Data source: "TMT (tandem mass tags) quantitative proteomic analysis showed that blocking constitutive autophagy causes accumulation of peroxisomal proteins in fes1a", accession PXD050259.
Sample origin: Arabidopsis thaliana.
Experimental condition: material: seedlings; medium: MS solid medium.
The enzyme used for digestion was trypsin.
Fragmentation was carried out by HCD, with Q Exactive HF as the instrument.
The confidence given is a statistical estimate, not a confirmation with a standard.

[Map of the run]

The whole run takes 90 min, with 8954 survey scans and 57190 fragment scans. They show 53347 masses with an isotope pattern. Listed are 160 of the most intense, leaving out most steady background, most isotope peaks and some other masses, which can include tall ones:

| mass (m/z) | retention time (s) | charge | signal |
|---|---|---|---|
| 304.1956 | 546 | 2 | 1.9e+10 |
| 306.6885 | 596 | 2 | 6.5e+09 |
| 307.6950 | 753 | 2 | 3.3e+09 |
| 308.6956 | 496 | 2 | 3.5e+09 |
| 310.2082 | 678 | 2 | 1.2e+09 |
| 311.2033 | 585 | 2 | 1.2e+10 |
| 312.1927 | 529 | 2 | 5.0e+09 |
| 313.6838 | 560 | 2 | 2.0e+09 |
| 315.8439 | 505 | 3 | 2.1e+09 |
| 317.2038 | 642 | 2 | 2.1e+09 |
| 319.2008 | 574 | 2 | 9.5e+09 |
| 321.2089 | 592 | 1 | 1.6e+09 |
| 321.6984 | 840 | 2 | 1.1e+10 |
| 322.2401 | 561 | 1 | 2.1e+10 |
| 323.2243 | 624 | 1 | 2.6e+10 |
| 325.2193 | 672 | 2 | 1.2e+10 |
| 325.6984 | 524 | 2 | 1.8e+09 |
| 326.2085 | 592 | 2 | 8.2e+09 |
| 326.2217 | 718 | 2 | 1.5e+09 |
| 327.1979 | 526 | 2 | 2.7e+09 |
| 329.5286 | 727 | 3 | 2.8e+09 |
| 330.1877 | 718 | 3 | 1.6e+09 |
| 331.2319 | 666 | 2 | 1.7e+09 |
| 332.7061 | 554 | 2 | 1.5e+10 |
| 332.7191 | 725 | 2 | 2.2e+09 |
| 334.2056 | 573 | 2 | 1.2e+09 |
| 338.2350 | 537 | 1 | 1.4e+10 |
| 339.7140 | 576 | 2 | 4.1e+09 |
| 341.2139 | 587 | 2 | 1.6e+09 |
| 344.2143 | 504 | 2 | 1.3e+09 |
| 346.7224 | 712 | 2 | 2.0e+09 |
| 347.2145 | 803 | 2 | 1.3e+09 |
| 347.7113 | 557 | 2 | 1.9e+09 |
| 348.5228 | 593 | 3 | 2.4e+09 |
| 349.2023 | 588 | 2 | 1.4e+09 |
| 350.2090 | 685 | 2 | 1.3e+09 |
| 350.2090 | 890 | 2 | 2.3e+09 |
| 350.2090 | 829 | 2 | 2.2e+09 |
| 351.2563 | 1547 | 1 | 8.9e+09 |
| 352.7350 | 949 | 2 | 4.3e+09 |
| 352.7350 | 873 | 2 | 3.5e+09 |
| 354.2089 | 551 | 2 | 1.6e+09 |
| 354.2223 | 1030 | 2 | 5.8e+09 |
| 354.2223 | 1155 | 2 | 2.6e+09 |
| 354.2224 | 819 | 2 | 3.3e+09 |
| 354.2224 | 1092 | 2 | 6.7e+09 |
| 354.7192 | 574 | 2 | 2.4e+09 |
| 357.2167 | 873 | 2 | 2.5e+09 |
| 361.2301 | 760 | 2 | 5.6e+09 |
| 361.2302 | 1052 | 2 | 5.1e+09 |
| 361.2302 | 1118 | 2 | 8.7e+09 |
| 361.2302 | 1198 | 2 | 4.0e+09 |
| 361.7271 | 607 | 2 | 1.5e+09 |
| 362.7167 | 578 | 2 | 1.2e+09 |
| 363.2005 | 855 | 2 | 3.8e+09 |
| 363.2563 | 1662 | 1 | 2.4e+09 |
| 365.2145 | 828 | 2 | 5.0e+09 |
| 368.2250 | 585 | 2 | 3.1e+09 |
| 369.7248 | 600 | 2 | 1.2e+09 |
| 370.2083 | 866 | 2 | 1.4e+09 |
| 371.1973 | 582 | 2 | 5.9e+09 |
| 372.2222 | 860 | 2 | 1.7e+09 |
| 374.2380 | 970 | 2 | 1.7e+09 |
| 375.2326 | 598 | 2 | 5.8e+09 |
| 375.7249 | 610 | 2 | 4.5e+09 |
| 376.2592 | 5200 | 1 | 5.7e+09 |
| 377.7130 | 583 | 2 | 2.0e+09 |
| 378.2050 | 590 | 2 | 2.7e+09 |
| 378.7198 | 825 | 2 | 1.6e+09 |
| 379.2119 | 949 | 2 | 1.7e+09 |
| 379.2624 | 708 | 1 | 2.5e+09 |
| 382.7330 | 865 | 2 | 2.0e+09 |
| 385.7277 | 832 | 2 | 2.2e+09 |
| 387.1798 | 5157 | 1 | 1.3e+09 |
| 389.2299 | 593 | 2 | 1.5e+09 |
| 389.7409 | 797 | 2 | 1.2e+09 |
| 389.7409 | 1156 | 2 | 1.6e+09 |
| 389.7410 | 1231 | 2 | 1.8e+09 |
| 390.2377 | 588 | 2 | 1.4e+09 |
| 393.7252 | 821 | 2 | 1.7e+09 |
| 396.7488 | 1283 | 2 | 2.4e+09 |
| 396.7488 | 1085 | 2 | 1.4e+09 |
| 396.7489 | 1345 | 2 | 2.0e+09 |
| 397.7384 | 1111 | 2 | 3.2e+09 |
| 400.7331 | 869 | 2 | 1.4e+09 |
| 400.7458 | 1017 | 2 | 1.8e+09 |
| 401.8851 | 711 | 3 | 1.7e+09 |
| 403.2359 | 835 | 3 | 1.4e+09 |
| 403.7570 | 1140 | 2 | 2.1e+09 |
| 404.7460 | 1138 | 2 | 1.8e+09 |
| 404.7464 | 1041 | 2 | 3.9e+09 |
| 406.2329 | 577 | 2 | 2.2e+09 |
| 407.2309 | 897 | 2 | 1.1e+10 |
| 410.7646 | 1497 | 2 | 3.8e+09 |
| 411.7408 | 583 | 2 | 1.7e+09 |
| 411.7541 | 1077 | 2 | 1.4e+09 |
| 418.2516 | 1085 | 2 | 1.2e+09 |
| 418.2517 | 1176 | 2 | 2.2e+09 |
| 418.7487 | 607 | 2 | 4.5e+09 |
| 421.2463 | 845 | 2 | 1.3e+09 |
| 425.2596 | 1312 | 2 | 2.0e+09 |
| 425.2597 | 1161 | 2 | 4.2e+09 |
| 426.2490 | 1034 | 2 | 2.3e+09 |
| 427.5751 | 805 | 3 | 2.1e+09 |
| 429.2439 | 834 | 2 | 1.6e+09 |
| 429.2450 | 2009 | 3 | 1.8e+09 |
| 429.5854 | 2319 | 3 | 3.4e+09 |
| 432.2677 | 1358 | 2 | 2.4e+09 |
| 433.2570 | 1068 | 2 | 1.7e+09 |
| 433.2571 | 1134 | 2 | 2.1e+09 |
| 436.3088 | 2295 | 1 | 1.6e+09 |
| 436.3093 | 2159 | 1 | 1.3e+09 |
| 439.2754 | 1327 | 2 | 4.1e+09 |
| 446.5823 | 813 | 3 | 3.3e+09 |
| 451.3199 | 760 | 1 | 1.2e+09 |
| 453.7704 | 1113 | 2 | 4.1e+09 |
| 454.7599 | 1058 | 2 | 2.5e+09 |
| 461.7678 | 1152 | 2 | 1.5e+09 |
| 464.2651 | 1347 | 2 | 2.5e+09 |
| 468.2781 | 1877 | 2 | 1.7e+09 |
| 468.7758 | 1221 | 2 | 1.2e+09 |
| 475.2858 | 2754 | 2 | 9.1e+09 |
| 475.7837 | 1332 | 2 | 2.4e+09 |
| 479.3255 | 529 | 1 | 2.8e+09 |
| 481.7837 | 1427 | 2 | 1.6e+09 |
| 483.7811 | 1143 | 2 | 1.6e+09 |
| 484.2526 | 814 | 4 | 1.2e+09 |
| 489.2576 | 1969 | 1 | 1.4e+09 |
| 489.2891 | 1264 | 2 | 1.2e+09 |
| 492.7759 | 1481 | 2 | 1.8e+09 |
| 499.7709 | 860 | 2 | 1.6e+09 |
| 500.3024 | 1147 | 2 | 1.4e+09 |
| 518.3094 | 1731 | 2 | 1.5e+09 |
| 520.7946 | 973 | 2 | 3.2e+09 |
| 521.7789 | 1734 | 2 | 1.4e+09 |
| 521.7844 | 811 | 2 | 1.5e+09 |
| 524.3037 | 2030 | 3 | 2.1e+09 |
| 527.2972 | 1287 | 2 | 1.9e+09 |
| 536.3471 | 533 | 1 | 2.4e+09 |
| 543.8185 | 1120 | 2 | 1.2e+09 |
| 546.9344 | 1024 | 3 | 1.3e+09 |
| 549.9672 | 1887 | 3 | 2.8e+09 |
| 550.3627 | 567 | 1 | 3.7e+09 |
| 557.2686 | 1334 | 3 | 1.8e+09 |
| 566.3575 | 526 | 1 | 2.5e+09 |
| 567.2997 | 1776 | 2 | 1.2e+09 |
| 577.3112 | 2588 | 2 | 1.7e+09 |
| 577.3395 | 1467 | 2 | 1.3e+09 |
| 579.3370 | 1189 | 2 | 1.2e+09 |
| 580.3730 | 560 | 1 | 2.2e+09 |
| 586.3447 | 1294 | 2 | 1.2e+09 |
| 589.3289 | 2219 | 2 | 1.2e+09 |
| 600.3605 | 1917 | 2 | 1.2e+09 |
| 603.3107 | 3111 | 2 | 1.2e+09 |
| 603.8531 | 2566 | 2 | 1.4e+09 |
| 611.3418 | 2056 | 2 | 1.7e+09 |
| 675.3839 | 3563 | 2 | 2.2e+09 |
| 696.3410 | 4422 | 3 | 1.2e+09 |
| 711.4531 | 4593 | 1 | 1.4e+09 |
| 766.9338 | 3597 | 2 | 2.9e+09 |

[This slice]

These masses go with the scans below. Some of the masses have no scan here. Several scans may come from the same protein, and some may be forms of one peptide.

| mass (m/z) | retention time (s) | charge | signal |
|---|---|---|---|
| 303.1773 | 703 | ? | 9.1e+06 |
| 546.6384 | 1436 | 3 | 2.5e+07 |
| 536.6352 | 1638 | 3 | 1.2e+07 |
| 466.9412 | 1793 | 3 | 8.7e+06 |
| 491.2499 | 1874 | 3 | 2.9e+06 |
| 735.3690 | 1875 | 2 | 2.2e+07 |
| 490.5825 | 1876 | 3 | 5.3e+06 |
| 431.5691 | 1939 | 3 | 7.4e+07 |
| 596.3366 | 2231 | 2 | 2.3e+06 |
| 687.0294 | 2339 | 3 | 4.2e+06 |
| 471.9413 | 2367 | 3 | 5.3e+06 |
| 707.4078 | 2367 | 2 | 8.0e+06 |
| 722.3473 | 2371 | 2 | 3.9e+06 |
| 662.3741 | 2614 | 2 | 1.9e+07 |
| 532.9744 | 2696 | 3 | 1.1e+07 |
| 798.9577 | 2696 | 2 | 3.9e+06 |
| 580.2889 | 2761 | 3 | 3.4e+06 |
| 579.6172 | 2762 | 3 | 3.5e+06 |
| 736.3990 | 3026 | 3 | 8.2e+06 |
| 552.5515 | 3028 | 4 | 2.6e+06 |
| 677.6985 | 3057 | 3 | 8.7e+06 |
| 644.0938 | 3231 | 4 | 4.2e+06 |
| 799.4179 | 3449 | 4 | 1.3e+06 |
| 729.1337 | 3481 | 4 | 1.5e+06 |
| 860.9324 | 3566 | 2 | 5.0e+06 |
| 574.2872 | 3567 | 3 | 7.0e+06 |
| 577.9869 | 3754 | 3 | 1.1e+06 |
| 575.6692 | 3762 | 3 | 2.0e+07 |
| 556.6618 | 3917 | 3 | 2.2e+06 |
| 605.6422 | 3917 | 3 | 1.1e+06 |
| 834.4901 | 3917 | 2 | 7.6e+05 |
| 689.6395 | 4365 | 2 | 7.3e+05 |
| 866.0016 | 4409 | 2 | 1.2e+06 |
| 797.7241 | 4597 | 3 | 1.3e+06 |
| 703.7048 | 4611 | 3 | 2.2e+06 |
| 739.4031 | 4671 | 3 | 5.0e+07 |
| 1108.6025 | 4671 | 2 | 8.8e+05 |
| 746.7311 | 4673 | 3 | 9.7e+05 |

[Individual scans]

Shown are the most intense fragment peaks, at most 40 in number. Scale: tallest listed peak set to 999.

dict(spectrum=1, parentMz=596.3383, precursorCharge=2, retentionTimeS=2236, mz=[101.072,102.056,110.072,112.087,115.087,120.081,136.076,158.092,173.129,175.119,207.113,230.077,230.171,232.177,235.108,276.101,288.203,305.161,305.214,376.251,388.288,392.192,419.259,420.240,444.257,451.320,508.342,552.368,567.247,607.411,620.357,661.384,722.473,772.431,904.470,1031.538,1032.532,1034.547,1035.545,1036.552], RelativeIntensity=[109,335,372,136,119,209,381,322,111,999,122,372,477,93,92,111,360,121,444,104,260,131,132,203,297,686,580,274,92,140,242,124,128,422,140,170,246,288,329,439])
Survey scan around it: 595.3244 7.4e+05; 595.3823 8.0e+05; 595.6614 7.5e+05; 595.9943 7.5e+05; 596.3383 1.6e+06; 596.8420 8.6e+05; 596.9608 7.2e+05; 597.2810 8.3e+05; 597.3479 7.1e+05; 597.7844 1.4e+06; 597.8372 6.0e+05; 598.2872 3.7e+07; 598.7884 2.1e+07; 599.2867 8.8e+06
Best hit: (tmtpro)-DIAGNEIR (leaning, 70%); none of these (doubtful, 30%)
Ion assignments:
175.119,y1+
288.203,y2+
772.431,y7+
420.240,b1+
661.384,b4+
904.470,b6+
158.092,y1-NH3+
102.056,imm E
112.087,imm R-NH3
305.214,intact tag

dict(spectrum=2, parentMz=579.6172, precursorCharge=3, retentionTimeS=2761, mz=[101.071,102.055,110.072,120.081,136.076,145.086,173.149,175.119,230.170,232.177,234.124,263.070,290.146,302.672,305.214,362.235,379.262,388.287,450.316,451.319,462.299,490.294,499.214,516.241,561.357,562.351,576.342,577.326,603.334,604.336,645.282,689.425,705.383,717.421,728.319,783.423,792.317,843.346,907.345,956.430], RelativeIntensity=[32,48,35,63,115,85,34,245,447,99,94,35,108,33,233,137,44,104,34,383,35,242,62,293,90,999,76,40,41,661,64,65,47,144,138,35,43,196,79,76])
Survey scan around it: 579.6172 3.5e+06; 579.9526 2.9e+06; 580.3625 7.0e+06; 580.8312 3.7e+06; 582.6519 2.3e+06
Best hit: (tmtpro)-GQNLLDM(ox)EPEDR (confident, 99%)
Ion assignments:
175.119,y1+
290.146,y2+
516.241,y4+
645.282,y5+
792.317,y6+
907.345,y7+
362.235,b1+
490.294,b2+
604.336,b3+
717.421,b4+
499.214,y4-NH3+
728.319,y6-CH4SO+
843.346,y7-CH4SO+
956.430,y8-CH4SO+
462.299,a2+
576.342,a3+
689.425,a4+
101.071,imm Q
102.055,imm E
305.214,intact tag

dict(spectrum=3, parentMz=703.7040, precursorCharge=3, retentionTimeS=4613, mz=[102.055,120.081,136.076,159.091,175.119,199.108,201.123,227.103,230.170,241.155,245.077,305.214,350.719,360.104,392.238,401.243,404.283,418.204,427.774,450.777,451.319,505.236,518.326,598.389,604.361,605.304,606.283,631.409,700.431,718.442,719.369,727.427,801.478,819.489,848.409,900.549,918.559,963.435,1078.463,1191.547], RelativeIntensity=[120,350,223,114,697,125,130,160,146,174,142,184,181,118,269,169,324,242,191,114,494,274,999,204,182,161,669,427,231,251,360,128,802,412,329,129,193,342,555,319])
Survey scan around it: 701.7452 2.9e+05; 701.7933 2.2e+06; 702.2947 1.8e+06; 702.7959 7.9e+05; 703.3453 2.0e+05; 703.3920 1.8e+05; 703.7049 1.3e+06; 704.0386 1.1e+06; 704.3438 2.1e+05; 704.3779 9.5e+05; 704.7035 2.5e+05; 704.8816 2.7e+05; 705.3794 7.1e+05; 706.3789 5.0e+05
Best hit: (tmtpro)-VNLSTVLDDEITSGADR (confident, 99%)
Ion assignments:
175.119,y1+
418.204,y4+
505.236,y5+
606.283,y6+
719.369,y7+
848.409,y8+
963.435,y9+
1078.463,y10+
1191.547,y11+
404.283,b1+
518.326,b2+
631.409,b3+
718.442,b4+
819.489,b5+
918.559,b6+
700.431,b4-H2O+
801.478,b5-H2O+
900.549,b6-H2O+
201.123,int LS
245.077,int DE
360.104,int DDE
102.055,imm E
305.214,intact tag

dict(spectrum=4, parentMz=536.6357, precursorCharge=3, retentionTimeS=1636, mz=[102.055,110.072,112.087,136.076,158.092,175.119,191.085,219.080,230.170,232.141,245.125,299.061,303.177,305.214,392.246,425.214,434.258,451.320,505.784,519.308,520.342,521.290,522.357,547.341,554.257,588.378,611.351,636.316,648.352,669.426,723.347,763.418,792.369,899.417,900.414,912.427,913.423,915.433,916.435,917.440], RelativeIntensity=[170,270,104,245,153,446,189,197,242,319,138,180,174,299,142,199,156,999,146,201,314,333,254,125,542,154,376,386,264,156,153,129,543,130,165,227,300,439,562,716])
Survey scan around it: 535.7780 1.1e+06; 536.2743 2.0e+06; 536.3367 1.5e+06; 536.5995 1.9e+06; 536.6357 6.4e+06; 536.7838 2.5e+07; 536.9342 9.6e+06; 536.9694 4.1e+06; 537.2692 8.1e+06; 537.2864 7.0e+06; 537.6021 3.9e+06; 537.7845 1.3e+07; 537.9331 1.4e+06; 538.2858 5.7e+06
Best hit: (tmtpro)-EISEQEHK(tmtpro) (confident, 99%)
Ion assignments:
451.320,y1+
588.378,y2+
434.258,b1+
547.341,b2+
763.418,b4+
102.055,imm E
110.072,imm H
305.214,intact tag

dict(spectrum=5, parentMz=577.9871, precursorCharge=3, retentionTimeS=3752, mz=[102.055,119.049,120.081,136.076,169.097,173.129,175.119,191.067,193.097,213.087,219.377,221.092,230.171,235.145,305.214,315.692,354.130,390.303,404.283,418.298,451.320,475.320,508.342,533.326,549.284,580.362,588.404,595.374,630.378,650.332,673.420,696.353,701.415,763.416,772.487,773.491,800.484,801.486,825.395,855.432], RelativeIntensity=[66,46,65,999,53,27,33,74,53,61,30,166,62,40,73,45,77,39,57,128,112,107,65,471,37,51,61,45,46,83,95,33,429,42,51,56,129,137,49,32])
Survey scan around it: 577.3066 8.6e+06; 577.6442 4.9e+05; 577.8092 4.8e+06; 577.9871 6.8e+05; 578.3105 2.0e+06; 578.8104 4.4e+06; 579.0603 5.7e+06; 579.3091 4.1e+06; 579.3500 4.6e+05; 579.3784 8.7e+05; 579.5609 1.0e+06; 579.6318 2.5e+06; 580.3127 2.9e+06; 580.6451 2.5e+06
Best hit: (tmtpro)-EDFEAAAIEK(tmtpro) isolated at M+1 (tentative, 60%); none of these (tentative, 40%)
Ion assignments:
451.320,y1+
580.362,y2+
549.284,b2+
696.353,b3+
825.395,b4+
102.055,imm E
120.081,imm F
305.214,intact tag

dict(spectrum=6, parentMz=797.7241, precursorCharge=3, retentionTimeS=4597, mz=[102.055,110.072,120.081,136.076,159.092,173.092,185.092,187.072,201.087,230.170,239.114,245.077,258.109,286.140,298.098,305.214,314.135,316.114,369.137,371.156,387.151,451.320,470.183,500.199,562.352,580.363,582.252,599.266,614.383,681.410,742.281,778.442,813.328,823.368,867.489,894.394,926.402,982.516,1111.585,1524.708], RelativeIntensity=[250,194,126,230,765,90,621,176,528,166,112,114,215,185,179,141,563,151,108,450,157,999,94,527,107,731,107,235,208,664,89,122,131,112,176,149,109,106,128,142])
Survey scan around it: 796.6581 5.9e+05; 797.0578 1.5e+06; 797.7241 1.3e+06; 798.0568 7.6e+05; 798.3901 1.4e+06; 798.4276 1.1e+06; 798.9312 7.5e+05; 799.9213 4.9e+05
Best hit: (ac)-AAEGEVIAC(cam)HTVEDWTEK(tmtpro) (confident, 99%)
Ion assignments:
451.320,y1+
580.363,y2+
681.410,y3+
867.489,y4+
982.516,y5+
185.092,b2+
314.135,b3+
371.156,b4+
500.199,b5+
599.266,b6+
562.352,y2-H2O+
286.140,a3+
173.092,int AE-CO
187.072,int EG
201.087,int AE
239.114,int HT
245.077,int ED
258.109,int AEG
298.098,int C(cam)H
316.114,int EGE
369.137,int AC(cam)H
387.151,int AEGE
470.183,int AC(cam)HT
102.055,imm E
110.072,imm H
159.092,imm W
305.214,intact tag

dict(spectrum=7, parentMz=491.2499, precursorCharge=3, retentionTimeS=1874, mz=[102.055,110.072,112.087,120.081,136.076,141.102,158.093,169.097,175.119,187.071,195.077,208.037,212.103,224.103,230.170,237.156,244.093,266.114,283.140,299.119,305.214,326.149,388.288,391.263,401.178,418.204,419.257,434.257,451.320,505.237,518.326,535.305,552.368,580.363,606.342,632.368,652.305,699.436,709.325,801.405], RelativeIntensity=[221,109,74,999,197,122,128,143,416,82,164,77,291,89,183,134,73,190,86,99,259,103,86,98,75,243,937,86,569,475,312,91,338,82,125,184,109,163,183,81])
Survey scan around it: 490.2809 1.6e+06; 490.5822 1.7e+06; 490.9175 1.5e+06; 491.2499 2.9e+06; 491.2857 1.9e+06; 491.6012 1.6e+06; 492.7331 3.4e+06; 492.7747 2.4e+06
Best hit: (tmtpro)-NVNEGFSGGER isolated at M+2 (confident, 99%)
Ion assignments:
175.119,y1+
418.204,y4+
505.237,y5+
652.305,y6+
709.325,y7+
419.257,b1+
518.326,b2+
632.368,b3+
158.093,y1-NH3+
401.178,y4-NH3+
801.405,b5-NH3+
391.263,a1+
187.071,int EG
244.093,int NE
102.055,imm E
112.087,imm R-NH3
120.081,imm F
305.214,intact tag

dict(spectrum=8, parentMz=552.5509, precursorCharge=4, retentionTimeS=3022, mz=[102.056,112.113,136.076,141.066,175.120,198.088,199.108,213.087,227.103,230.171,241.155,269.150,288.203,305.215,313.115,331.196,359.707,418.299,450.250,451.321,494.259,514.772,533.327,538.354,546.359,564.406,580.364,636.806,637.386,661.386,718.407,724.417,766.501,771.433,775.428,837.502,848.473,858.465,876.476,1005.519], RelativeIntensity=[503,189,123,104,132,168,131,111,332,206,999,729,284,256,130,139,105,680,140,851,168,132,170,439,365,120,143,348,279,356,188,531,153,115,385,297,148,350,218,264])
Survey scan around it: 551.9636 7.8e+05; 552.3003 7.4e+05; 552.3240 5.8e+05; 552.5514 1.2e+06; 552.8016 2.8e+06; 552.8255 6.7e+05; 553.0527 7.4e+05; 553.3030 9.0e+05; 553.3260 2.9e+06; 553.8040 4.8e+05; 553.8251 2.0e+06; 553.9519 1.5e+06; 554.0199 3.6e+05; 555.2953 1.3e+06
Best hit: (tmtpro)-HSLEQEEDIGNISK(tmtpro) (fairly confident, 90%)
Ion assignments:
451.321,y1+
538.354,y2+
771.433,b4+
450.250,b5++
514.772,b6++
636.806,b8++
102.056,imm E
305.215,intact tag

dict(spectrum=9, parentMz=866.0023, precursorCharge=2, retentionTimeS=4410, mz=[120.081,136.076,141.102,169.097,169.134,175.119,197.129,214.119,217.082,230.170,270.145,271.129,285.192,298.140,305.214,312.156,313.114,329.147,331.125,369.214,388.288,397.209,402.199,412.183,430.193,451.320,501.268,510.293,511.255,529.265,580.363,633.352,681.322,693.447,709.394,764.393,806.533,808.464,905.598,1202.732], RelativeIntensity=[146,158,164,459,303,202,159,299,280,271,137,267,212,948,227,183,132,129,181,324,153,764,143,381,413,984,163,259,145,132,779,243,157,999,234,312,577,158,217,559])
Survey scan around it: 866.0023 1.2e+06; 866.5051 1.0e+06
Best hit: TDVGGVPAEVILEK(tmtpro) (confident, 99%)
Ion assignments:
451.320,y1+
580.363,y2+
693.447,y3+
806.533,y4+
905.598,y5+
1202.732,y8+
217.082,b2+
430.193,b5+
529.265,b6+
298.140,b3-H2O+
412.183,b5-H2O+
511.255,b6-H2O+
402.199,a5+
501.268,a6+
141.102,int PA-CO
169.097,int PA
169.134,int VP-CO
197.129,int VP
214.119,int VGG
329.147,int DVGG
397.209,int VPAE
510.293,int PAEVI
305.214,intact tag

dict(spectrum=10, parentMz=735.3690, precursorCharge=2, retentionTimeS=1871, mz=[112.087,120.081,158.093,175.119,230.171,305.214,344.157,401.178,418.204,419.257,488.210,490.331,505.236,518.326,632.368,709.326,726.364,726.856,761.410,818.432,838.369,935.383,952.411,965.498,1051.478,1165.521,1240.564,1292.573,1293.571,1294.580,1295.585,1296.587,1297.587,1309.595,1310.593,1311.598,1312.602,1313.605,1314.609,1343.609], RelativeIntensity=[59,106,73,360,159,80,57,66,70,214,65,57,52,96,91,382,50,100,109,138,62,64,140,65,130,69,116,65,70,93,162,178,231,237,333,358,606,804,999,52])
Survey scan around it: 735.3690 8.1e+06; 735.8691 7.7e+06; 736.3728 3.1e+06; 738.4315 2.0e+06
Best hit: (tmtpro)-NVNEGFSGGER (confident, 99%)
Ion assignments:
175.119,y1+
418.204,y4+
505.236,y5+
709.326,y7+
838.369,y8+
952.411,y9+
1051.478,y10+
419.257,b1+
518.326,b2+
632.368,b3+
761.410,b4+
818.432,b5+
965.498,b6+
158.093,y1-NH3+
344.157,y3-NH3+
401.178,y4-NH3+
488.210,y5-NH3+
935.383,y9-NH3+
490.331,a2+
726.364,p-H2O++
726.856,p-NH3++
112.087,imm R-NH3
120.081,imm F
305.214,intact tag

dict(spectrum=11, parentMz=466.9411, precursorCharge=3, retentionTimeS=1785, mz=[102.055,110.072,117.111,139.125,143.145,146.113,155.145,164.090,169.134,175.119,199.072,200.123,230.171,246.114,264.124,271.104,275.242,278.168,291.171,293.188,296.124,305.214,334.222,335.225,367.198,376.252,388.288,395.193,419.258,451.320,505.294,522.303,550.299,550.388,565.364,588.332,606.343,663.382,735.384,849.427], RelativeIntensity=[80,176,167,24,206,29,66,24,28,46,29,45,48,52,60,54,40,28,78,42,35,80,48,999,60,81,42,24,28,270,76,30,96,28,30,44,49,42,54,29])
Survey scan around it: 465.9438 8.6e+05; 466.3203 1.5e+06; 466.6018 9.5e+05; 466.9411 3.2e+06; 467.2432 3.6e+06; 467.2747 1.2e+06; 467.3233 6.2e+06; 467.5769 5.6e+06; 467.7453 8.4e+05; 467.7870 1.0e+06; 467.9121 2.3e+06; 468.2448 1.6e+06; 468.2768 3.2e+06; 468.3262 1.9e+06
Best hit: (tmtpro)-AETENVK(tmtpro) (fairly confident, 95%)
Ion assignments:
451.320,y1+
550.388,y2+
376.252,b1+
505.294,b2+
606.343,b3+
735.384,b4+
849.427,b5+
588.332,b3-H2O+
102.055,imm E
305.214,intact tag

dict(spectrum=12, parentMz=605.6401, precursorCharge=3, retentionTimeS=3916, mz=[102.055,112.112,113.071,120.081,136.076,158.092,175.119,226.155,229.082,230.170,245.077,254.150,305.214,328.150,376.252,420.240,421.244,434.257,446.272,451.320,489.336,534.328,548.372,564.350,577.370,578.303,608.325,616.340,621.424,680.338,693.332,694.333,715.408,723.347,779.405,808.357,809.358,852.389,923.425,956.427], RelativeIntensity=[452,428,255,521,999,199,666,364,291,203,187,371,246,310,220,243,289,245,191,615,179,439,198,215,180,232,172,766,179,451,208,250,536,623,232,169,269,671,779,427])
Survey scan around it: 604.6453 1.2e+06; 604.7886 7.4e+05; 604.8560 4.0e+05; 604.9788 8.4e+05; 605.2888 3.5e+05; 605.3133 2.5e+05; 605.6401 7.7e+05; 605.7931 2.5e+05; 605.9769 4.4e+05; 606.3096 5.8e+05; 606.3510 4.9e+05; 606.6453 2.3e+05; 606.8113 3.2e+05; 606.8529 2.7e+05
Best hit: (tmtpro)-ESSDEALVSM(ox)LASR (confident, 99%)
Ion assignments:
175.119,y1+
446.272,y4+
680.338,y6+
779.405,y7+
434.257,b1+
608.325,b3+
723.347,b4+
852.389,b5+
923.425,b6+
158.092,y1-NH3+
616.340,y6-CH4SO+
715.408,y7-CH4SO+
102.055,imm E
305.214,intact tag

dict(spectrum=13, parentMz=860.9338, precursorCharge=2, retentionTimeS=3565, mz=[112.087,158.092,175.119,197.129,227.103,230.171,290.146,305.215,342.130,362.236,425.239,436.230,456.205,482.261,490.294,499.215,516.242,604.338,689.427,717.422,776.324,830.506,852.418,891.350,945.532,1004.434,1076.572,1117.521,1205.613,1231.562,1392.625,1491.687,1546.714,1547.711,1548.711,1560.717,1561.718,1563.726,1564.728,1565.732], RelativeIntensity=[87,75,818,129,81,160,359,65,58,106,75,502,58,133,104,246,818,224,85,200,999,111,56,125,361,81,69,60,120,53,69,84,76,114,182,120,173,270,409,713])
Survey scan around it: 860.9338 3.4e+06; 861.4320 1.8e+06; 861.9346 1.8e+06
Compared with scan 2, the neutral mass is about 15.98 Da lighter. The peaks in common include scan 2's b1+, b2+, b3+, b4+, y1+, y2+ and y4+. Shifted by that mass: scan 2's y6+ to 776.324, y7+ to 891.350.
Best hit: (tmtpro)-GQNLLDMEPEDR (fairly confident, 90%)
Ion assignments:
175.119,y1+
290.146,y2+
516.242,y4+
776.324,y6+
891.350,y7+
1004.434,y8+
1117.521,y9+
1231.562,y10+
362.236,b1+
490.294,b2+
604.338,b3+
717.422,b4+
830.506,b5+
945.532,b6+
1076.572,b7+
1205.613,b8+
158.092,y1-NH3+
499.215,y4-NH3+
689.427,a4+
852.418,p-NH3++
227.103,int EP
342.130,int PED
112.087,imm R-NH3
305.215,intact tag

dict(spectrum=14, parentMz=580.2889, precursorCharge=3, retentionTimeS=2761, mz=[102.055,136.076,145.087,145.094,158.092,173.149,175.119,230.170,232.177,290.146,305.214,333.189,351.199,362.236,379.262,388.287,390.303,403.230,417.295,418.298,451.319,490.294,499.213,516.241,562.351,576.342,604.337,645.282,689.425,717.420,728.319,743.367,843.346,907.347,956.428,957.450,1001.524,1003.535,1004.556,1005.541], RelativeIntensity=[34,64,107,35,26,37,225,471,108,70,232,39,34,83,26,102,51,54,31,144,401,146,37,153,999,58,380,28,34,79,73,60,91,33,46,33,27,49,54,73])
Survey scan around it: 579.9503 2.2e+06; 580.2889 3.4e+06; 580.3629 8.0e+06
Best hit: (tmtpro)-GQNLLDM(ox)EPEDR isolated at M+2 (confident, 99%)
Ion assignments:
175.119,y1+
290.146,y2+
516.241,y4+
645.282,y5+
907.347,y7+
362.236,b1+
490.294,b2+
604.337,b3+
717.420,b4+
158.092,y1-NH3+
499.213,y4-NH3+
728.319,y6-CH4SO+
843.346,y7-CH4SO+
956.428,y8-CH4SO+
576.342,a3+
689.425,a4+
102.055,imm E
305.214,intact tag

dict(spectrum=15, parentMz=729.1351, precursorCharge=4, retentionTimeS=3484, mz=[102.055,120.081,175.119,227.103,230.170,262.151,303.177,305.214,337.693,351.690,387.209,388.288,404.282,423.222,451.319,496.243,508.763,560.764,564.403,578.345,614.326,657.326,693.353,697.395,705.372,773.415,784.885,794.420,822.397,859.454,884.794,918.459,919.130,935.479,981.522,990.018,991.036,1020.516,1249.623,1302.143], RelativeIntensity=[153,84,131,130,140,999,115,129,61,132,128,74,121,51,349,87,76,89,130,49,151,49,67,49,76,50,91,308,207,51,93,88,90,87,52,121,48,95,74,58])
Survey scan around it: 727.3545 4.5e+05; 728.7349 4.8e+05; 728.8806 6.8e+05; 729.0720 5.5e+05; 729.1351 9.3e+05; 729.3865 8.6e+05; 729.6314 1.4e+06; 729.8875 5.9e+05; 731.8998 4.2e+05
Best hit: (tmtpro)-VC(cam)EEIPIK(tmtpro)TDEVREETDSR (fairly confident, 90%)
Ion assignments:
175.119,y1+
262.151,y2+
496.243,y8++
560.764,y9++
990.018,y14++
404.282,b1+
693.353,b3+
822.397,b4+
935.479,b5+
884.794,b17+++
102.055,imm E
305.214,intact tag

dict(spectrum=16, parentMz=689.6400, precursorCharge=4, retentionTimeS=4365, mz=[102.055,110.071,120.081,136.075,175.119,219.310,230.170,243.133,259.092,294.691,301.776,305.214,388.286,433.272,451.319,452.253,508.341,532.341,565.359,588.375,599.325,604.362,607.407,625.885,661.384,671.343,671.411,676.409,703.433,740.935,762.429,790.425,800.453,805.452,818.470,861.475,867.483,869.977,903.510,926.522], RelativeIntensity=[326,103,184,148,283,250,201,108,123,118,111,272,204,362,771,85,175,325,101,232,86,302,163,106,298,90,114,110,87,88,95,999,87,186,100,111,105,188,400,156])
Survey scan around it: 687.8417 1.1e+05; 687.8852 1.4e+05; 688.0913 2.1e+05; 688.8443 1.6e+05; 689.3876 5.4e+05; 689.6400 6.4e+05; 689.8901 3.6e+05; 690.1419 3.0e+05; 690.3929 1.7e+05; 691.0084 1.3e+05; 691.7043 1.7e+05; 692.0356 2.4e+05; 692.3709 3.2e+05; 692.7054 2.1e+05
Best hit: (tmtpro)-QVEEILEEETK(tmtpro)ETHK(tmtpro) isolated at M+1 (confident, 99%)
Ion assignments:
451.319,y1+
588.375,y2+
294.691,y2++
818.470,y4+
625.885,y5++
676.409,y6++
740.935,y7++
805.452,y8++
869.977,y9++
926.522,y10++
433.272,b1+
532.341,b2+
661.384,b3+
790.425,b4+
903.510,b5+
671.411,y3-H2O+
800.453,y4-H2O+
762.429,a4+
243.133,int EI
259.092,int EE
102.055,imm E
110.071,imm H
305.214,intact tag

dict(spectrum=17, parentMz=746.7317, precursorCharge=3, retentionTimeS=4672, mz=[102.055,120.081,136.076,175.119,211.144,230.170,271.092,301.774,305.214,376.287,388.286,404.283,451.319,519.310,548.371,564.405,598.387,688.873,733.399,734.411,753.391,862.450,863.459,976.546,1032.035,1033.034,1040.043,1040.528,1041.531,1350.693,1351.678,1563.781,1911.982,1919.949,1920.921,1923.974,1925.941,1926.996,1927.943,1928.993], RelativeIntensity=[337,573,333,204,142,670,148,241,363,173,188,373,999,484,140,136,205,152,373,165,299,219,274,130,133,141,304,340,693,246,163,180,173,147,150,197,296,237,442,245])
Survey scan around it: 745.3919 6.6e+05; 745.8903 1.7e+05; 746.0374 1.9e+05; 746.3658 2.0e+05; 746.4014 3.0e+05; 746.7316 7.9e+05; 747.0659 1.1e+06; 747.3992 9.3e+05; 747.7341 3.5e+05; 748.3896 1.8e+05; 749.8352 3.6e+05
Best hit: (tmtpro)-VDVDELNTVAEEFK(tmtpro) and a sodium ion in place of a proton (+21.982 Da), position not fixed by the fragments (tentative, 40%); none of these (tentative, 60%)
Ion assignments:
451.319,y1+
598.387,y2+
688.873,y9++
753.391,y10++
404.283,b1+
519.310,b2+
733.399,b4+
862.450,b5+
376.287,a1+
102.055,imm E
120.081,imm F
305.214,intact tag

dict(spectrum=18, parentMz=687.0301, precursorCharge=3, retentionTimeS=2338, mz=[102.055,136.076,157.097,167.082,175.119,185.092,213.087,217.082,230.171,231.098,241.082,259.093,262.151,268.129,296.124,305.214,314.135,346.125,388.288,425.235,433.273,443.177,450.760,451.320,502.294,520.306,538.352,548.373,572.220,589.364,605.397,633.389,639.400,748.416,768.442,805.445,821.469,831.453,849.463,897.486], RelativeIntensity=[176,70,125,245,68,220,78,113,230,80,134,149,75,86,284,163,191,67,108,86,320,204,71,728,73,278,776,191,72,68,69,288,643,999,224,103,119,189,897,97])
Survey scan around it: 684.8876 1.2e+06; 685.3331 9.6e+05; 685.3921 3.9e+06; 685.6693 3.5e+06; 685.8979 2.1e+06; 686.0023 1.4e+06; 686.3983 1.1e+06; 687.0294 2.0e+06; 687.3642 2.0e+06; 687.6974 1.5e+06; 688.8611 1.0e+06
Best hit: (tmtpro)-QSLDTPSEEETSK(tmtpro) (confident, 99%)
Ion assignments:
451.320,y1+
538.352,y2+
639.400,y3+
768.442,y4+
897.486,y5+
433.273,b1+
520.306,b2+
633.389,b3+
748.416,b4+
849.463,b5+
502.294,b2-H2O+
831.453,b5-H2O+
605.397,a3+
821.469,a5+
157.097,int PS-CO
167.082,int PS-H2O
185.092,int PS
213.087,int ET-H2O
217.082,int DT
231.098,int ET
241.082,int EE-H2O
259.093,int EE
296.124,int DTP-H2O
314.135,int DTP
346.125,int SEE
443.177,int PSEE
572.220,int PSEEE
102.055,imm E
305.214,intact tag

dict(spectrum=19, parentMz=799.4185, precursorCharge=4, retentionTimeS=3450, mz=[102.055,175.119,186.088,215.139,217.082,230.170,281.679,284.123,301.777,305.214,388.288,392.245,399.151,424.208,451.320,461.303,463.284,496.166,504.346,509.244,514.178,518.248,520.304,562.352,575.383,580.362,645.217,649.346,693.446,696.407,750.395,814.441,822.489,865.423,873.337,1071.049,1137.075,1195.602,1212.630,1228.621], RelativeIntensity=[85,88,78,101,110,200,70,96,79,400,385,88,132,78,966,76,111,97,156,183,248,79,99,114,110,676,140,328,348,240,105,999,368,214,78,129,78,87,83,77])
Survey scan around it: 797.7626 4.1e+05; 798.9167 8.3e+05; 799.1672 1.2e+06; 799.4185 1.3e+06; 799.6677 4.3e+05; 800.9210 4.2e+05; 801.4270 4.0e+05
Best hit: (tmtpro)-SAGETDSTAAK(tmtpro)PADDDMVELEK(tmtpro) isolated at M+2 (confident, 99%)
Ion assignments:
451.320,y1+
580.362,y2+
693.446,y3+
822.489,y4+
392.245,b1+
463.284,b2+
520.304,b3+
649.346,b4+
750.395,b5+
865.423,b6+
814.441,b11++
562.352,y2-H2O+
281.679,y2-H2O++
217.082,int TD
284.123,int PAD
399.151,int PADD
504.346,int AK(tmtpro)
514.178,int PADDD
575.383,int AAK(tmtpro)
645.217,int PADDDM
102.055,imm E
305.214,intact tag

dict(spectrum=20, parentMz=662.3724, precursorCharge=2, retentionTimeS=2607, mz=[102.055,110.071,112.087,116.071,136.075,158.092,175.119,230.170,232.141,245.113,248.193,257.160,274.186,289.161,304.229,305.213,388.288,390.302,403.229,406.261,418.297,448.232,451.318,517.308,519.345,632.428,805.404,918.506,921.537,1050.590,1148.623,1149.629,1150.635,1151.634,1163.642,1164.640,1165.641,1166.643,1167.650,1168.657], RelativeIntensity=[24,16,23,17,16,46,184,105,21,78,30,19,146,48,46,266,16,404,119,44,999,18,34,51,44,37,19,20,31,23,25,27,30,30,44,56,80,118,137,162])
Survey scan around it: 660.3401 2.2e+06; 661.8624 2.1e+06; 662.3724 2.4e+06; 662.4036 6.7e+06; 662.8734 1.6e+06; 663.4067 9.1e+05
Best hit: (tmtpro)-TIISSDEVR (fairly confident, 90%)
Ion assignments:
175.119,y1+
274.186,y2+
403.229,y3+
805.404,y7+
406.261,b1+
519.345,b2+
632.428,b3+
1149.629,b8+
158.092,y1-NH3+
257.160,y2-NH3+
102.055,imm E
112.087,imm R-NH3
305.213,intact tag
1150.635,b8+ isotope
1151.634,b8+ 2nd isotope

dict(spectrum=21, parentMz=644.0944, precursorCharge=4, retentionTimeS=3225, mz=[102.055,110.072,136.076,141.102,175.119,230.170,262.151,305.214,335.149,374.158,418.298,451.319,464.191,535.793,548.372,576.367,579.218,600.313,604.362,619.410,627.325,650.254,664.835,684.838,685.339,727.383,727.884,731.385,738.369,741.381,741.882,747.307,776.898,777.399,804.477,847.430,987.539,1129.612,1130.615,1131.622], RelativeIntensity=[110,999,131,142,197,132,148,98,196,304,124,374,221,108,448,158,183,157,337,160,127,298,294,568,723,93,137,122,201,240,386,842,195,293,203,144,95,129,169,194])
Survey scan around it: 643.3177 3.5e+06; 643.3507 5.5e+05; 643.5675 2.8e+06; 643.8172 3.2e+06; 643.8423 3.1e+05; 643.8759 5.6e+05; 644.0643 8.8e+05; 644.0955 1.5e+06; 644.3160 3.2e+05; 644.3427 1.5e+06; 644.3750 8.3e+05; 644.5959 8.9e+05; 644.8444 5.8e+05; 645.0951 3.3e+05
Best hit: (tmtpro)-TVALDHEEEFVNHEAPK(tmtpro) (confident, 99%)
Ion assignments:
451.319,y1+
548.372,y2+
619.410,y3+
576.367,b3+
804.477,b5+
535.793,b7++
600.313,b8++
664.835,b9++
738.369,b10++
102.055,imm E
110.072,imm H
305.214,intact tag
Likely also present: (tmtpro)-IGEPGQTHEDLAASLPADEC(cam)R [z=4] - y1+ 175.119, y2+ 335.149, y3+ 464.191, y4+ 579.218, b3+ 604.362, y5+ 650.254, y6+ 747.307, b7+ 987.539

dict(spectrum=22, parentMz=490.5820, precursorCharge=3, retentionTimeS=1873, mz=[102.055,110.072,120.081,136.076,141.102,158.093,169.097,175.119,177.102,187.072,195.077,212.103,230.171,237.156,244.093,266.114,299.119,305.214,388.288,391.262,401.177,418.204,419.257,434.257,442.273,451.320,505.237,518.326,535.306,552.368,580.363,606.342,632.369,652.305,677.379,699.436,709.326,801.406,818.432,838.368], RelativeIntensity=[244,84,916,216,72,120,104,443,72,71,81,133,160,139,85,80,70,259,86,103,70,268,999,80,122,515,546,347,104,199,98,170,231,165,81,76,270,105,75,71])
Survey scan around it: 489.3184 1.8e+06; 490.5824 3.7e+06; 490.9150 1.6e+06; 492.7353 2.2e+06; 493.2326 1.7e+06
Same neutral mass as scan 10, in a different charge state and at about the same time. Recurring here: that scan's b2+, b3+, b5+, y1+, y4+, y5+, y7+ and y8+.
Best hit: (tmtpro)-NVNEGFSGGER (confident, 99%)
Ion assignments:
175.119,y1+
418.204,y4+
505.237,y5+
652.305,y6+
709.326,y7+
838.368,y8+
419.257,b1+
518.326,b2+
632.369,b3+
818.432,b5+
158.093,y1-NH3+
401.177,y4-NH3+
801.406,b5-NH3+
391.262,a1+
187.072,int EG
244.093,int NE
102.055,imm E
120.081,imm F
305.214,intact tag

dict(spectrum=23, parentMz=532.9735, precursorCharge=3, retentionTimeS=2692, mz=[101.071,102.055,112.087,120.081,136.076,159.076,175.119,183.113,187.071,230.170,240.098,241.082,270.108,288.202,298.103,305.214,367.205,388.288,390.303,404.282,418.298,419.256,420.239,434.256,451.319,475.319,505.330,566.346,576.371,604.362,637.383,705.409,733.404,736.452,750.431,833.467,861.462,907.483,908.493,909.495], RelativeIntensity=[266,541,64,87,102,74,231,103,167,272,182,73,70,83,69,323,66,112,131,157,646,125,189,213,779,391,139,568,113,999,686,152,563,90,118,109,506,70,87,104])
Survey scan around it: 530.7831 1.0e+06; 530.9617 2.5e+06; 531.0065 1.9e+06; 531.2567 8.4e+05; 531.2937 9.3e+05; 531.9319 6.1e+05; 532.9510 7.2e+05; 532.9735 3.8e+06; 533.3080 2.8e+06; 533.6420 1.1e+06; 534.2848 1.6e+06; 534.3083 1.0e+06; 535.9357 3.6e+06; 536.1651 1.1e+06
Best hit: (tmtpro)-IGEEQVADK(tmtpro) (confident, 99%)
Ion assignments:
451.319,y1+
566.346,y2+
637.383,y3+
736.452,y4+
418.298,b1+
475.319,b2+
604.362,b3+
733.404,b4+
861.462,b5+
390.303,a1+
576.371,a3+
705.409,a4+
833.467,a5+
159.076,int GE-CO
187.071,int GE
101.071,imm Q
102.055,imm E
305.214,intact tag

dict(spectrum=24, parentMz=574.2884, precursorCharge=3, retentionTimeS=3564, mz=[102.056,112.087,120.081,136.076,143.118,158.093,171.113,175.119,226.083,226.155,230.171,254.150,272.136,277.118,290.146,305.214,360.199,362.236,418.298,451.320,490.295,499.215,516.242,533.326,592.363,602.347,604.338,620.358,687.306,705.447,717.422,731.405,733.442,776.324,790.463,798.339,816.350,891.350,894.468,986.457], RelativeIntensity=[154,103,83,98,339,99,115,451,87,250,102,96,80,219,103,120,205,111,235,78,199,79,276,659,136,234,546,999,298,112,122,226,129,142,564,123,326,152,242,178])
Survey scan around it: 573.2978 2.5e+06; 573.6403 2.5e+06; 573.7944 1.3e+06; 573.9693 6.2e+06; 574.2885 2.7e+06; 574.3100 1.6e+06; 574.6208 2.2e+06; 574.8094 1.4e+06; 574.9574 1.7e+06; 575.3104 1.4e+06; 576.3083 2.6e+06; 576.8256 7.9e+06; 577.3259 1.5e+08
Same neutral mass as scan 13, in a different charge state and at about the same time. Recurring here: that scan's b2+, b3+, b4+, y1+, y2+, y4+, y6+ and y7+.
Best hit: (tmtpro)-GQNLLDMEPEDR (confident, 99%)
Ion assignments:
175.119,y1+
290.146,y2+
516.242,y4+
776.324,y6+
891.350,y7+
362.236,b1+
490.295,b2+
604.338,b3+
717.422,b4+
158.093,y1-NH3+
272.136,y2-H2O+
499.215,y4-NH3+
102.056,imm E
112.087,imm R-NH3
305.214,intact tag

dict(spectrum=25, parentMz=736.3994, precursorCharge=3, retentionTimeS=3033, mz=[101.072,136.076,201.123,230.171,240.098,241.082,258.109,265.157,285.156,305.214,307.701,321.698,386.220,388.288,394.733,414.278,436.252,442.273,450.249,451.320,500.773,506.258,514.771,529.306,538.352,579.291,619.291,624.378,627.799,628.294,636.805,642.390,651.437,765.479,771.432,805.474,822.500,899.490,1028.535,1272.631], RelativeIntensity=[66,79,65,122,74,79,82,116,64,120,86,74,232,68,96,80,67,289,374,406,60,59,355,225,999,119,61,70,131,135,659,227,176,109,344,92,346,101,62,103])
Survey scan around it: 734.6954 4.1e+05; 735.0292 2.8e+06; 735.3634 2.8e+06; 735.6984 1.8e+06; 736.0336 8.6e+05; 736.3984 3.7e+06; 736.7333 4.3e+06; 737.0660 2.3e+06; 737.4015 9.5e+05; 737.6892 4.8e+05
The same neutral mass as scan 8, in a different charge state and at about the same time. Recurring here: scan 8's b4+, b5++, b6++, b8++, y1+ and y2+.
Best hit: (tmtpro)-HSLEQEEDIGNISK(tmtpro) (confident, 99%)
Ion assignments:
451.320,y1+
538.352,y2+
651.437,y3+
765.479,y4+
822.500,y5+
442.273,b1+
529.306,b2+
265.157,b2++
642.390,b3+
321.698,b3++
771.432,b4+
386.220,b4++
899.490,b5+
450.249,b5++
1028.535,b6+
514.771,b6++
579.291,b7++
636.805,b8++
805.474,y5-NH3+
624.378,b3-H2O+
506.258,b6-NH3++
627.799,b8-H2O++
628.294,b8-NH3++
414.278,a1+
201.123,int SL
240.098,int EQ-H2O
258.109,int EQ
285.156,int IGN
101.072,imm Q
305.214,intact tag

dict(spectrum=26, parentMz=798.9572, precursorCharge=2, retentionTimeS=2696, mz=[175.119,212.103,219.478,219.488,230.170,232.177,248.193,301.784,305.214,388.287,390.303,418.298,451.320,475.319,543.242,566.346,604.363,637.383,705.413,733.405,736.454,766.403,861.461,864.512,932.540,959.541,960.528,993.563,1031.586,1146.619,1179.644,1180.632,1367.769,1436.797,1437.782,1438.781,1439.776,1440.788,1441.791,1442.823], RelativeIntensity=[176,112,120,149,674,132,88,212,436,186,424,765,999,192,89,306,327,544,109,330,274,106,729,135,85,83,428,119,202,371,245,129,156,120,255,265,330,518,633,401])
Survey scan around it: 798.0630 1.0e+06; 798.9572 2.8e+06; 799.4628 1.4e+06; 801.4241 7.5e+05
The same neutral mass as scan 23, in a different charge state and at about the same time. Recurring here: that scan's b2+, b3+, b4+, b5+, y1+, y2+, y3+ and y4+.
Best hit: (tmtpro)-IGEEQVADK(tmtpro) (confident, 99%)
Ion assignments:
451.320,y1+
566.346,y2+
637.383,y3+
736.454,y4+
864.512,y5+
993.563,y6+
418.298,b1+
475.319,b2+
604.363,b3+
733.405,b4+
861.461,b5+
960.528,b6+
390.303,a1+
705.413,a4+
932.540,a6+
305.214,intact tag

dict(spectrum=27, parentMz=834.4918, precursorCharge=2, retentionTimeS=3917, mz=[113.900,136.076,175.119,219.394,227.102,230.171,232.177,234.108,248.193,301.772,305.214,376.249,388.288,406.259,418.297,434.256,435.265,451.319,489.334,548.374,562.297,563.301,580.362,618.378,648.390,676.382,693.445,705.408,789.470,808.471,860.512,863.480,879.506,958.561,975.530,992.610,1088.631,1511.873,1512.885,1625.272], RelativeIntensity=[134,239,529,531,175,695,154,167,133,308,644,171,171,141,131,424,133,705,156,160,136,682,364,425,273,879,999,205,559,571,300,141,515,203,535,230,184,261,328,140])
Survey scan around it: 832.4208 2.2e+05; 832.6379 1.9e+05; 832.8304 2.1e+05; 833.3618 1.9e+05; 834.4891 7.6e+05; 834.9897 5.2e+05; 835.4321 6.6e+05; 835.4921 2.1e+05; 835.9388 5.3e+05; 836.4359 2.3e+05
Best hit: (tmtpro)-EEIIAN(deam)LEK(tmtpro) (confident, 99%)
Ion assignments:
451.319,y1+
580.362,y2+
693.445,y3+
808.471,y4+
879.506,y5+
434.256,b1+
563.301,b2+
676.382,b3+
789.470,b4+
860.512,b5+
975.530,b6+
406.259,a1+
648.390,a3+
305.214,intact tag

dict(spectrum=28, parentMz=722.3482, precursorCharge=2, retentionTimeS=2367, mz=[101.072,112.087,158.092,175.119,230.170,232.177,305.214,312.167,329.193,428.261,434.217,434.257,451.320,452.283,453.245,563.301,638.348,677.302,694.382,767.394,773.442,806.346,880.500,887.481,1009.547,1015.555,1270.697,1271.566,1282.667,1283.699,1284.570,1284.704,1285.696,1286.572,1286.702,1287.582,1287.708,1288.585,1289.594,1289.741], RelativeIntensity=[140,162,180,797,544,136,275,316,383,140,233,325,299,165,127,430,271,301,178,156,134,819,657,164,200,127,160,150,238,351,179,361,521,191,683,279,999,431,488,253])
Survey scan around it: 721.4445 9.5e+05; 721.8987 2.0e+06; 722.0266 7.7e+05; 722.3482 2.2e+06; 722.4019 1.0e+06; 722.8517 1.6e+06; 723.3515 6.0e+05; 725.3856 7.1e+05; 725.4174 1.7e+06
Best hit: (tmtpro)-FADENEQMR (confident, 99%)
Ion assignments:
175.119,y1+
434.217,y3+
677.302,y5+
806.346,y6+
452.283,b1+
638.348,b3+
767.394,b4+
158.092,y1-NH3+
101.072,imm Q
112.087,imm R-NH3
305.214,intact tag
Likely also present: (tmtpro)-EEPLNQVPGR [z=2] - y3+ 329.193, y4+ 428.261, b2+ 563.301, y8+ 880.500, b5+ 887.481, y9+ 1009.547

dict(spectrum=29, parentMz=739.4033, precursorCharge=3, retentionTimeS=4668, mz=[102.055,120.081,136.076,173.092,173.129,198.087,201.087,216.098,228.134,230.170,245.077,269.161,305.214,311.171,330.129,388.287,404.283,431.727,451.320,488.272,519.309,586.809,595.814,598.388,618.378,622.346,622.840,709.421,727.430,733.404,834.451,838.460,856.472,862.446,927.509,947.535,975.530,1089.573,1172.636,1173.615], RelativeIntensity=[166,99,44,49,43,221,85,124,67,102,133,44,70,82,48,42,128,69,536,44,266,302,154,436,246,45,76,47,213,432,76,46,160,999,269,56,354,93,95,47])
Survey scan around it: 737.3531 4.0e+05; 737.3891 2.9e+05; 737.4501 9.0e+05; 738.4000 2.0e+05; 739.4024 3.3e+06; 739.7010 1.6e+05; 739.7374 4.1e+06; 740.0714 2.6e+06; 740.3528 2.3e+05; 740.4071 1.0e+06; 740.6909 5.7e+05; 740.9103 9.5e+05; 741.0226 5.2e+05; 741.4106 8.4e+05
Best hit: (tmtpro)-VDVDELNTVAEEFK(tmtpro) (confident, 99%)
Ion assignments:
451.320,y1+
598.388,y2+
727.430,y3+
856.472,y4+
927.509,y5+
404.283,b1+
519.309,b2+
618.378,b3+
733.404,b4+
862.446,b5+
975.530,b6+
1089.573,b7+
709.421,y3-H2O+
838.460,y4-H2O+
834.451,a5+
947.535,a6+
173.092,int AE-CO
198.087,int NT-H2O
201.087,int AE
216.098,int NT
228.134,int LN
245.077,int DE
330.129,int DVD
102.055,imm E
120.081,imm F
305.214,intact tag

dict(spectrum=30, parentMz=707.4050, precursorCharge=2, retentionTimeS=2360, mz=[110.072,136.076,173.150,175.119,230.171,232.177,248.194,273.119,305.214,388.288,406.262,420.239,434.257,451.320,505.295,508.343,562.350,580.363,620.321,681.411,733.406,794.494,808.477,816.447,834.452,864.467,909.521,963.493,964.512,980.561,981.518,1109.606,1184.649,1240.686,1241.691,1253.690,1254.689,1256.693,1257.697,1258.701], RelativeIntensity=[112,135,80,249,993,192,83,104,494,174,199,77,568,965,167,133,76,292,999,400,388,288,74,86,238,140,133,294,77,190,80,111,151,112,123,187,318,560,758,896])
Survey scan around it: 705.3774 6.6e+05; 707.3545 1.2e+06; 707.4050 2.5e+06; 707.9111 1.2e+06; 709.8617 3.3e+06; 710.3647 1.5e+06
Best hit: (tmtpro)-EADITEK(tmtpro) (fairly confident, 95%)
Ion assignments:
451.320,y1+
580.363,y2+
681.411,y3+
794.494,y4+
909.521,y5+
980.561,y6+
434.257,b1+
505.295,b2+
620.321,b3+
733.406,b4+
834.452,b5+
963.493,b6+
562.350,y2-H2O+
816.447,b5-H2O+
406.262,a1+
305.214,intact tag

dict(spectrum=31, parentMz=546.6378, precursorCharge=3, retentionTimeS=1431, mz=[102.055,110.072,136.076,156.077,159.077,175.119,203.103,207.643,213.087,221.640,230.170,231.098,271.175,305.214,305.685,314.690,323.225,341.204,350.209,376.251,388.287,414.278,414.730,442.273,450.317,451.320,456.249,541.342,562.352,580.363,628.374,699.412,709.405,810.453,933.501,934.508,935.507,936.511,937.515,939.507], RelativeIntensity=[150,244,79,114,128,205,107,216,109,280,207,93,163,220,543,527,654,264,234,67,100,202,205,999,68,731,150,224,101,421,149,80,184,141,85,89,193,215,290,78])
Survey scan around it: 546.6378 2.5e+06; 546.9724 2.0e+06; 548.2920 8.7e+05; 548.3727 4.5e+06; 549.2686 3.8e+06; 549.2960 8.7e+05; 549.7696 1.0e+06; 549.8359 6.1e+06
Best hit: (tmtpro)-HVSAETEEK(tmtpro) (confident, 99%)
Ion assignments:
451.320,y1+
580.363,y2+
709.405,y3+
810.453,y4+
442.273,b1+
221.640,b1++
541.342,b2+
271.175,b2++
628.374,b3+
314.690,b3++
699.412,b4+
350.209,b4++
414.730,b5++
562.352,y2-H2O+
305.685,b3-H2O++
341.204,b4-H2O++
456.249,b6-H2O++
414.278,a1+
159.077,int SA
203.103,int ET-CO
213.087,int ET-H2O
231.098,int ET
102.055,imm E
110.072,imm H
305.214,intact tag

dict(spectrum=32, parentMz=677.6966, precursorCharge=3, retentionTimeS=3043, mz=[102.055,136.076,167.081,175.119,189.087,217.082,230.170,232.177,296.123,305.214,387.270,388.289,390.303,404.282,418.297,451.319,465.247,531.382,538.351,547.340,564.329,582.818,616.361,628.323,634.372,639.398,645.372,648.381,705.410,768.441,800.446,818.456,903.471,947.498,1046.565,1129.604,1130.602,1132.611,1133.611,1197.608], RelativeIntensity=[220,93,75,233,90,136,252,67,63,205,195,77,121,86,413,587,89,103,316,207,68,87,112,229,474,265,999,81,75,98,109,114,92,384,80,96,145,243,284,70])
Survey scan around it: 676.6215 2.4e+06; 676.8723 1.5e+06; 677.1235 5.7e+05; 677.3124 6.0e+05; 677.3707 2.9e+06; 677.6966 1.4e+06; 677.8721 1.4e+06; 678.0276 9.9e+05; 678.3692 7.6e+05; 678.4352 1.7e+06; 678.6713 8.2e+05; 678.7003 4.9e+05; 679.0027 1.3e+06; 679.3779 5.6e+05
Best hit: (tmtpro)-LESPSEVSEETSK(tmtpro) isolated at M+1 (confident, 99%)
Ion assignments:
451.319,y1+
538.351,y2+
639.398,y3+
768.441,y4+
418.297,b1+
547.340,b2+
634.372,b3+
818.456,b5+
947.498,b6+
1046.565,b7+
616.361,b3-H2O+
800.446,b5-H2O+
390.303,a1+
189.087,int TS
217.082,int ES
102.055,imm E
305.214,intact tag

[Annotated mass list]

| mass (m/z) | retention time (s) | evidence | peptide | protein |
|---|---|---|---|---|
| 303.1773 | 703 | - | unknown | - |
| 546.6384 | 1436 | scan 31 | (tmtpro)-HVSAETEEK(tmtpro) | Similarity to heat shock protein (Q9FND5) |
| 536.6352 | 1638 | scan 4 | (tmtpro)-EISEQEHK(tmtpro) | Similarity to heat shock protein (Q9FND5) |
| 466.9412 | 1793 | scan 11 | (tmtpro)-AETENVK(tmtpro) | Similarity to heat shock protein (Q9FND5) |
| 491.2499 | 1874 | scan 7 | (tmtpro)-NVNEGFSGGER isolated at M+2 | ABCI6 |
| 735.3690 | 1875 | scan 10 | (tmtpro)-NVNEGFSGGER | ABCI6 |
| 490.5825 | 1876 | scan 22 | (tmtpro)-NVNEGFSGGER | ABCI6 |
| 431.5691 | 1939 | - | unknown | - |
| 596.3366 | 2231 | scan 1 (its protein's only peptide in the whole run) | (tmtpro)-DIAGNEIR (uncertain) | ZHD10, if the peptide is right (rests on one peptide) |
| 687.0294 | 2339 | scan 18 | (tmtpro)-QSLDTPSEEETSK(tmtpro) | Similarity to heat shock protein (Q9FND5) |
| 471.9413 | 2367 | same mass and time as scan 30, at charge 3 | (tmtpro)-EADITEK(tmtpro) | Similarity to heat shock protein (Q9FND5) |
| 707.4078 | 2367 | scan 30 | (tmtpro)-EADITEK(tmtpro) | Similarity to heat shock protein (Q9FND5) |
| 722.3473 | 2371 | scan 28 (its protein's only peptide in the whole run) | (tmtpro)-FADENEQMR | RBP45A (rests on one peptide) |
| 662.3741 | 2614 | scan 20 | (tmtpro)-TIISSDEVR | Similarity to heat shock protein (Q9FND5) |
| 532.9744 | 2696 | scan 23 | (tmtpro)-IGEEQVADK(tmtpro) | Similarity to heat shock protein (Q9FND5) |
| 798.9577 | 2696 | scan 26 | (tmtpro)-IGEEQVADK(tmtpro) | Similarity to heat shock protein (Q9FND5) |
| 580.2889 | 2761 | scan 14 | (tmtpro)-GQNLLDM(ox)EPEDR isolated at M+2 | ABCI6 |
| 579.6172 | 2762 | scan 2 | (tmtpro)-GQNLLDM(ox)EPEDR | ABCI6 |
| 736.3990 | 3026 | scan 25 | (tmtpro)-HSLEQEEDIGNISK(tmtpro) | Similarity to heat shock protein (Q9FND5) |
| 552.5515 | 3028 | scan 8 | (tmtpro)-HSLEQEEDIGNISK(tmtpro) | Similarity to heat shock protein (Q9FND5) |
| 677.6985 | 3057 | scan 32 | (tmtpro)-LESPSEVSEETSK(tmtpro) isolated at M+1 | Similarity to heat shock protein (Q9FND5) |
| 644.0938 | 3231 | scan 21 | (tmtpro)-TVALDHEEEFVNHEAPK(tmtpro) | Similarity to heat shock protein (Q9FND5) |
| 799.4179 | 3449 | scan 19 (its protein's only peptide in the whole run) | (tmtpro)-SAGETDSTAAK(tmtpro)PADDDMVELEK(tmtpro) isolated at M+2 | CLPX1 (rests on one peptide) |
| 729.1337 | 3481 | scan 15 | (tmtpro)-VC(cam)EEIPIK(tmtpro)TDEVREETDSR | Similarity to heat shock protein (Q9FND5) |
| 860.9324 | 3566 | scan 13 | (tmtpro)-GQNLLDMEPEDR | ABCI6 |
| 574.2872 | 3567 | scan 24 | (tmtpro)-GQNLLDMEPEDR | ABCI6 |
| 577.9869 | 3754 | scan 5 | (tmtpro)-EDFEAAAIEK(tmtpro) isolated at M+1 (uncertain) | Similarity to heat shock protein (Q9FND5), if the peptide is right |
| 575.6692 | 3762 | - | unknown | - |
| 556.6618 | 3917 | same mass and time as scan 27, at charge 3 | (tmtpro)-EEIIAN(deam)LEK(tmtpro) | TRX3 |
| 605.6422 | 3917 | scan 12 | (tmtpro)-ESSDEALVSM(ox)LASR | Similarity to heat shock protein (Q9FND5) |
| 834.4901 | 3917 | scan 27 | (tmtpro)-EEIIAN(deam)LEK(tmtpro) | TRX3 |
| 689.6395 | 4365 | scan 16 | (tmtpro)-QVEEILEEETK(tmtpro)ETHK(tmtpro) isolated at M+1 | Similarity to heat shock protein (Q9FND5) |
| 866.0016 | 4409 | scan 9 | TDVGGVPAEVILEK(tmtpro) | Similarity to heat shock protein (Q9FND5) |
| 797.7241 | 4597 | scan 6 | (ac)-AAEGEVIAC(cam)HTVEDWTEK(tmtpro) | TRX3 |
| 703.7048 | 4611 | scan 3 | (tmtpro)-VNLSTVLDDEITSGADR | Similarity to heat shock protein (Q9FND5) |
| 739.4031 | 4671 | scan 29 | (tmtpro)-VDVDELNTVAEEFK(tmtpro) | TRX3 |
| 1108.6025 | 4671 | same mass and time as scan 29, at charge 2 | (tmtpro)-VDVDELNTVAEEFK(tmtpro) | TRX3 |
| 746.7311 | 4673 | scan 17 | (tmtpro)-VDVDELNTVAEEFK(tmtpro) plus a sodium ion in place of a proton (+21.982 Da), site not determined (only a guess) | TRX3, if the peptide is right |

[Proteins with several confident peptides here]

- Scans 2, 7, 10, 13, 14, 22 and 24: 2 peptides of ABC transporter I family member 6, chloroplastic (ABCI6, Q9CAF5). These scans cover residues 156-167 and 233-243 of its 338 residues.
- Scans 3, 4, 8, 9, 11, 12, 15, 16, 18, 20, 21, 23, 25, 26, 30, 31 and 32: 15 peptides of Similarity to heat shock protein (Q9FND5). These scans cover residues 16-29, 37-53, 161-174, 196-214, 462-470, 557-563, 866-878, 1283-1289, 1516-1528, 1645-1653, 1918-1931, 2018-2034, 2085-2099, 2148-2156 and 2612-2619 of its 2910 residues. Scan 5 may belong here too.
- Scans 6, 27 and 29: 3 peptides of Thioredoxin H3 (TRX3, Q42403). These scans cover residues 2-19, 64-77 and 102-110 of its 118 residues. Scan 17 may belong here too.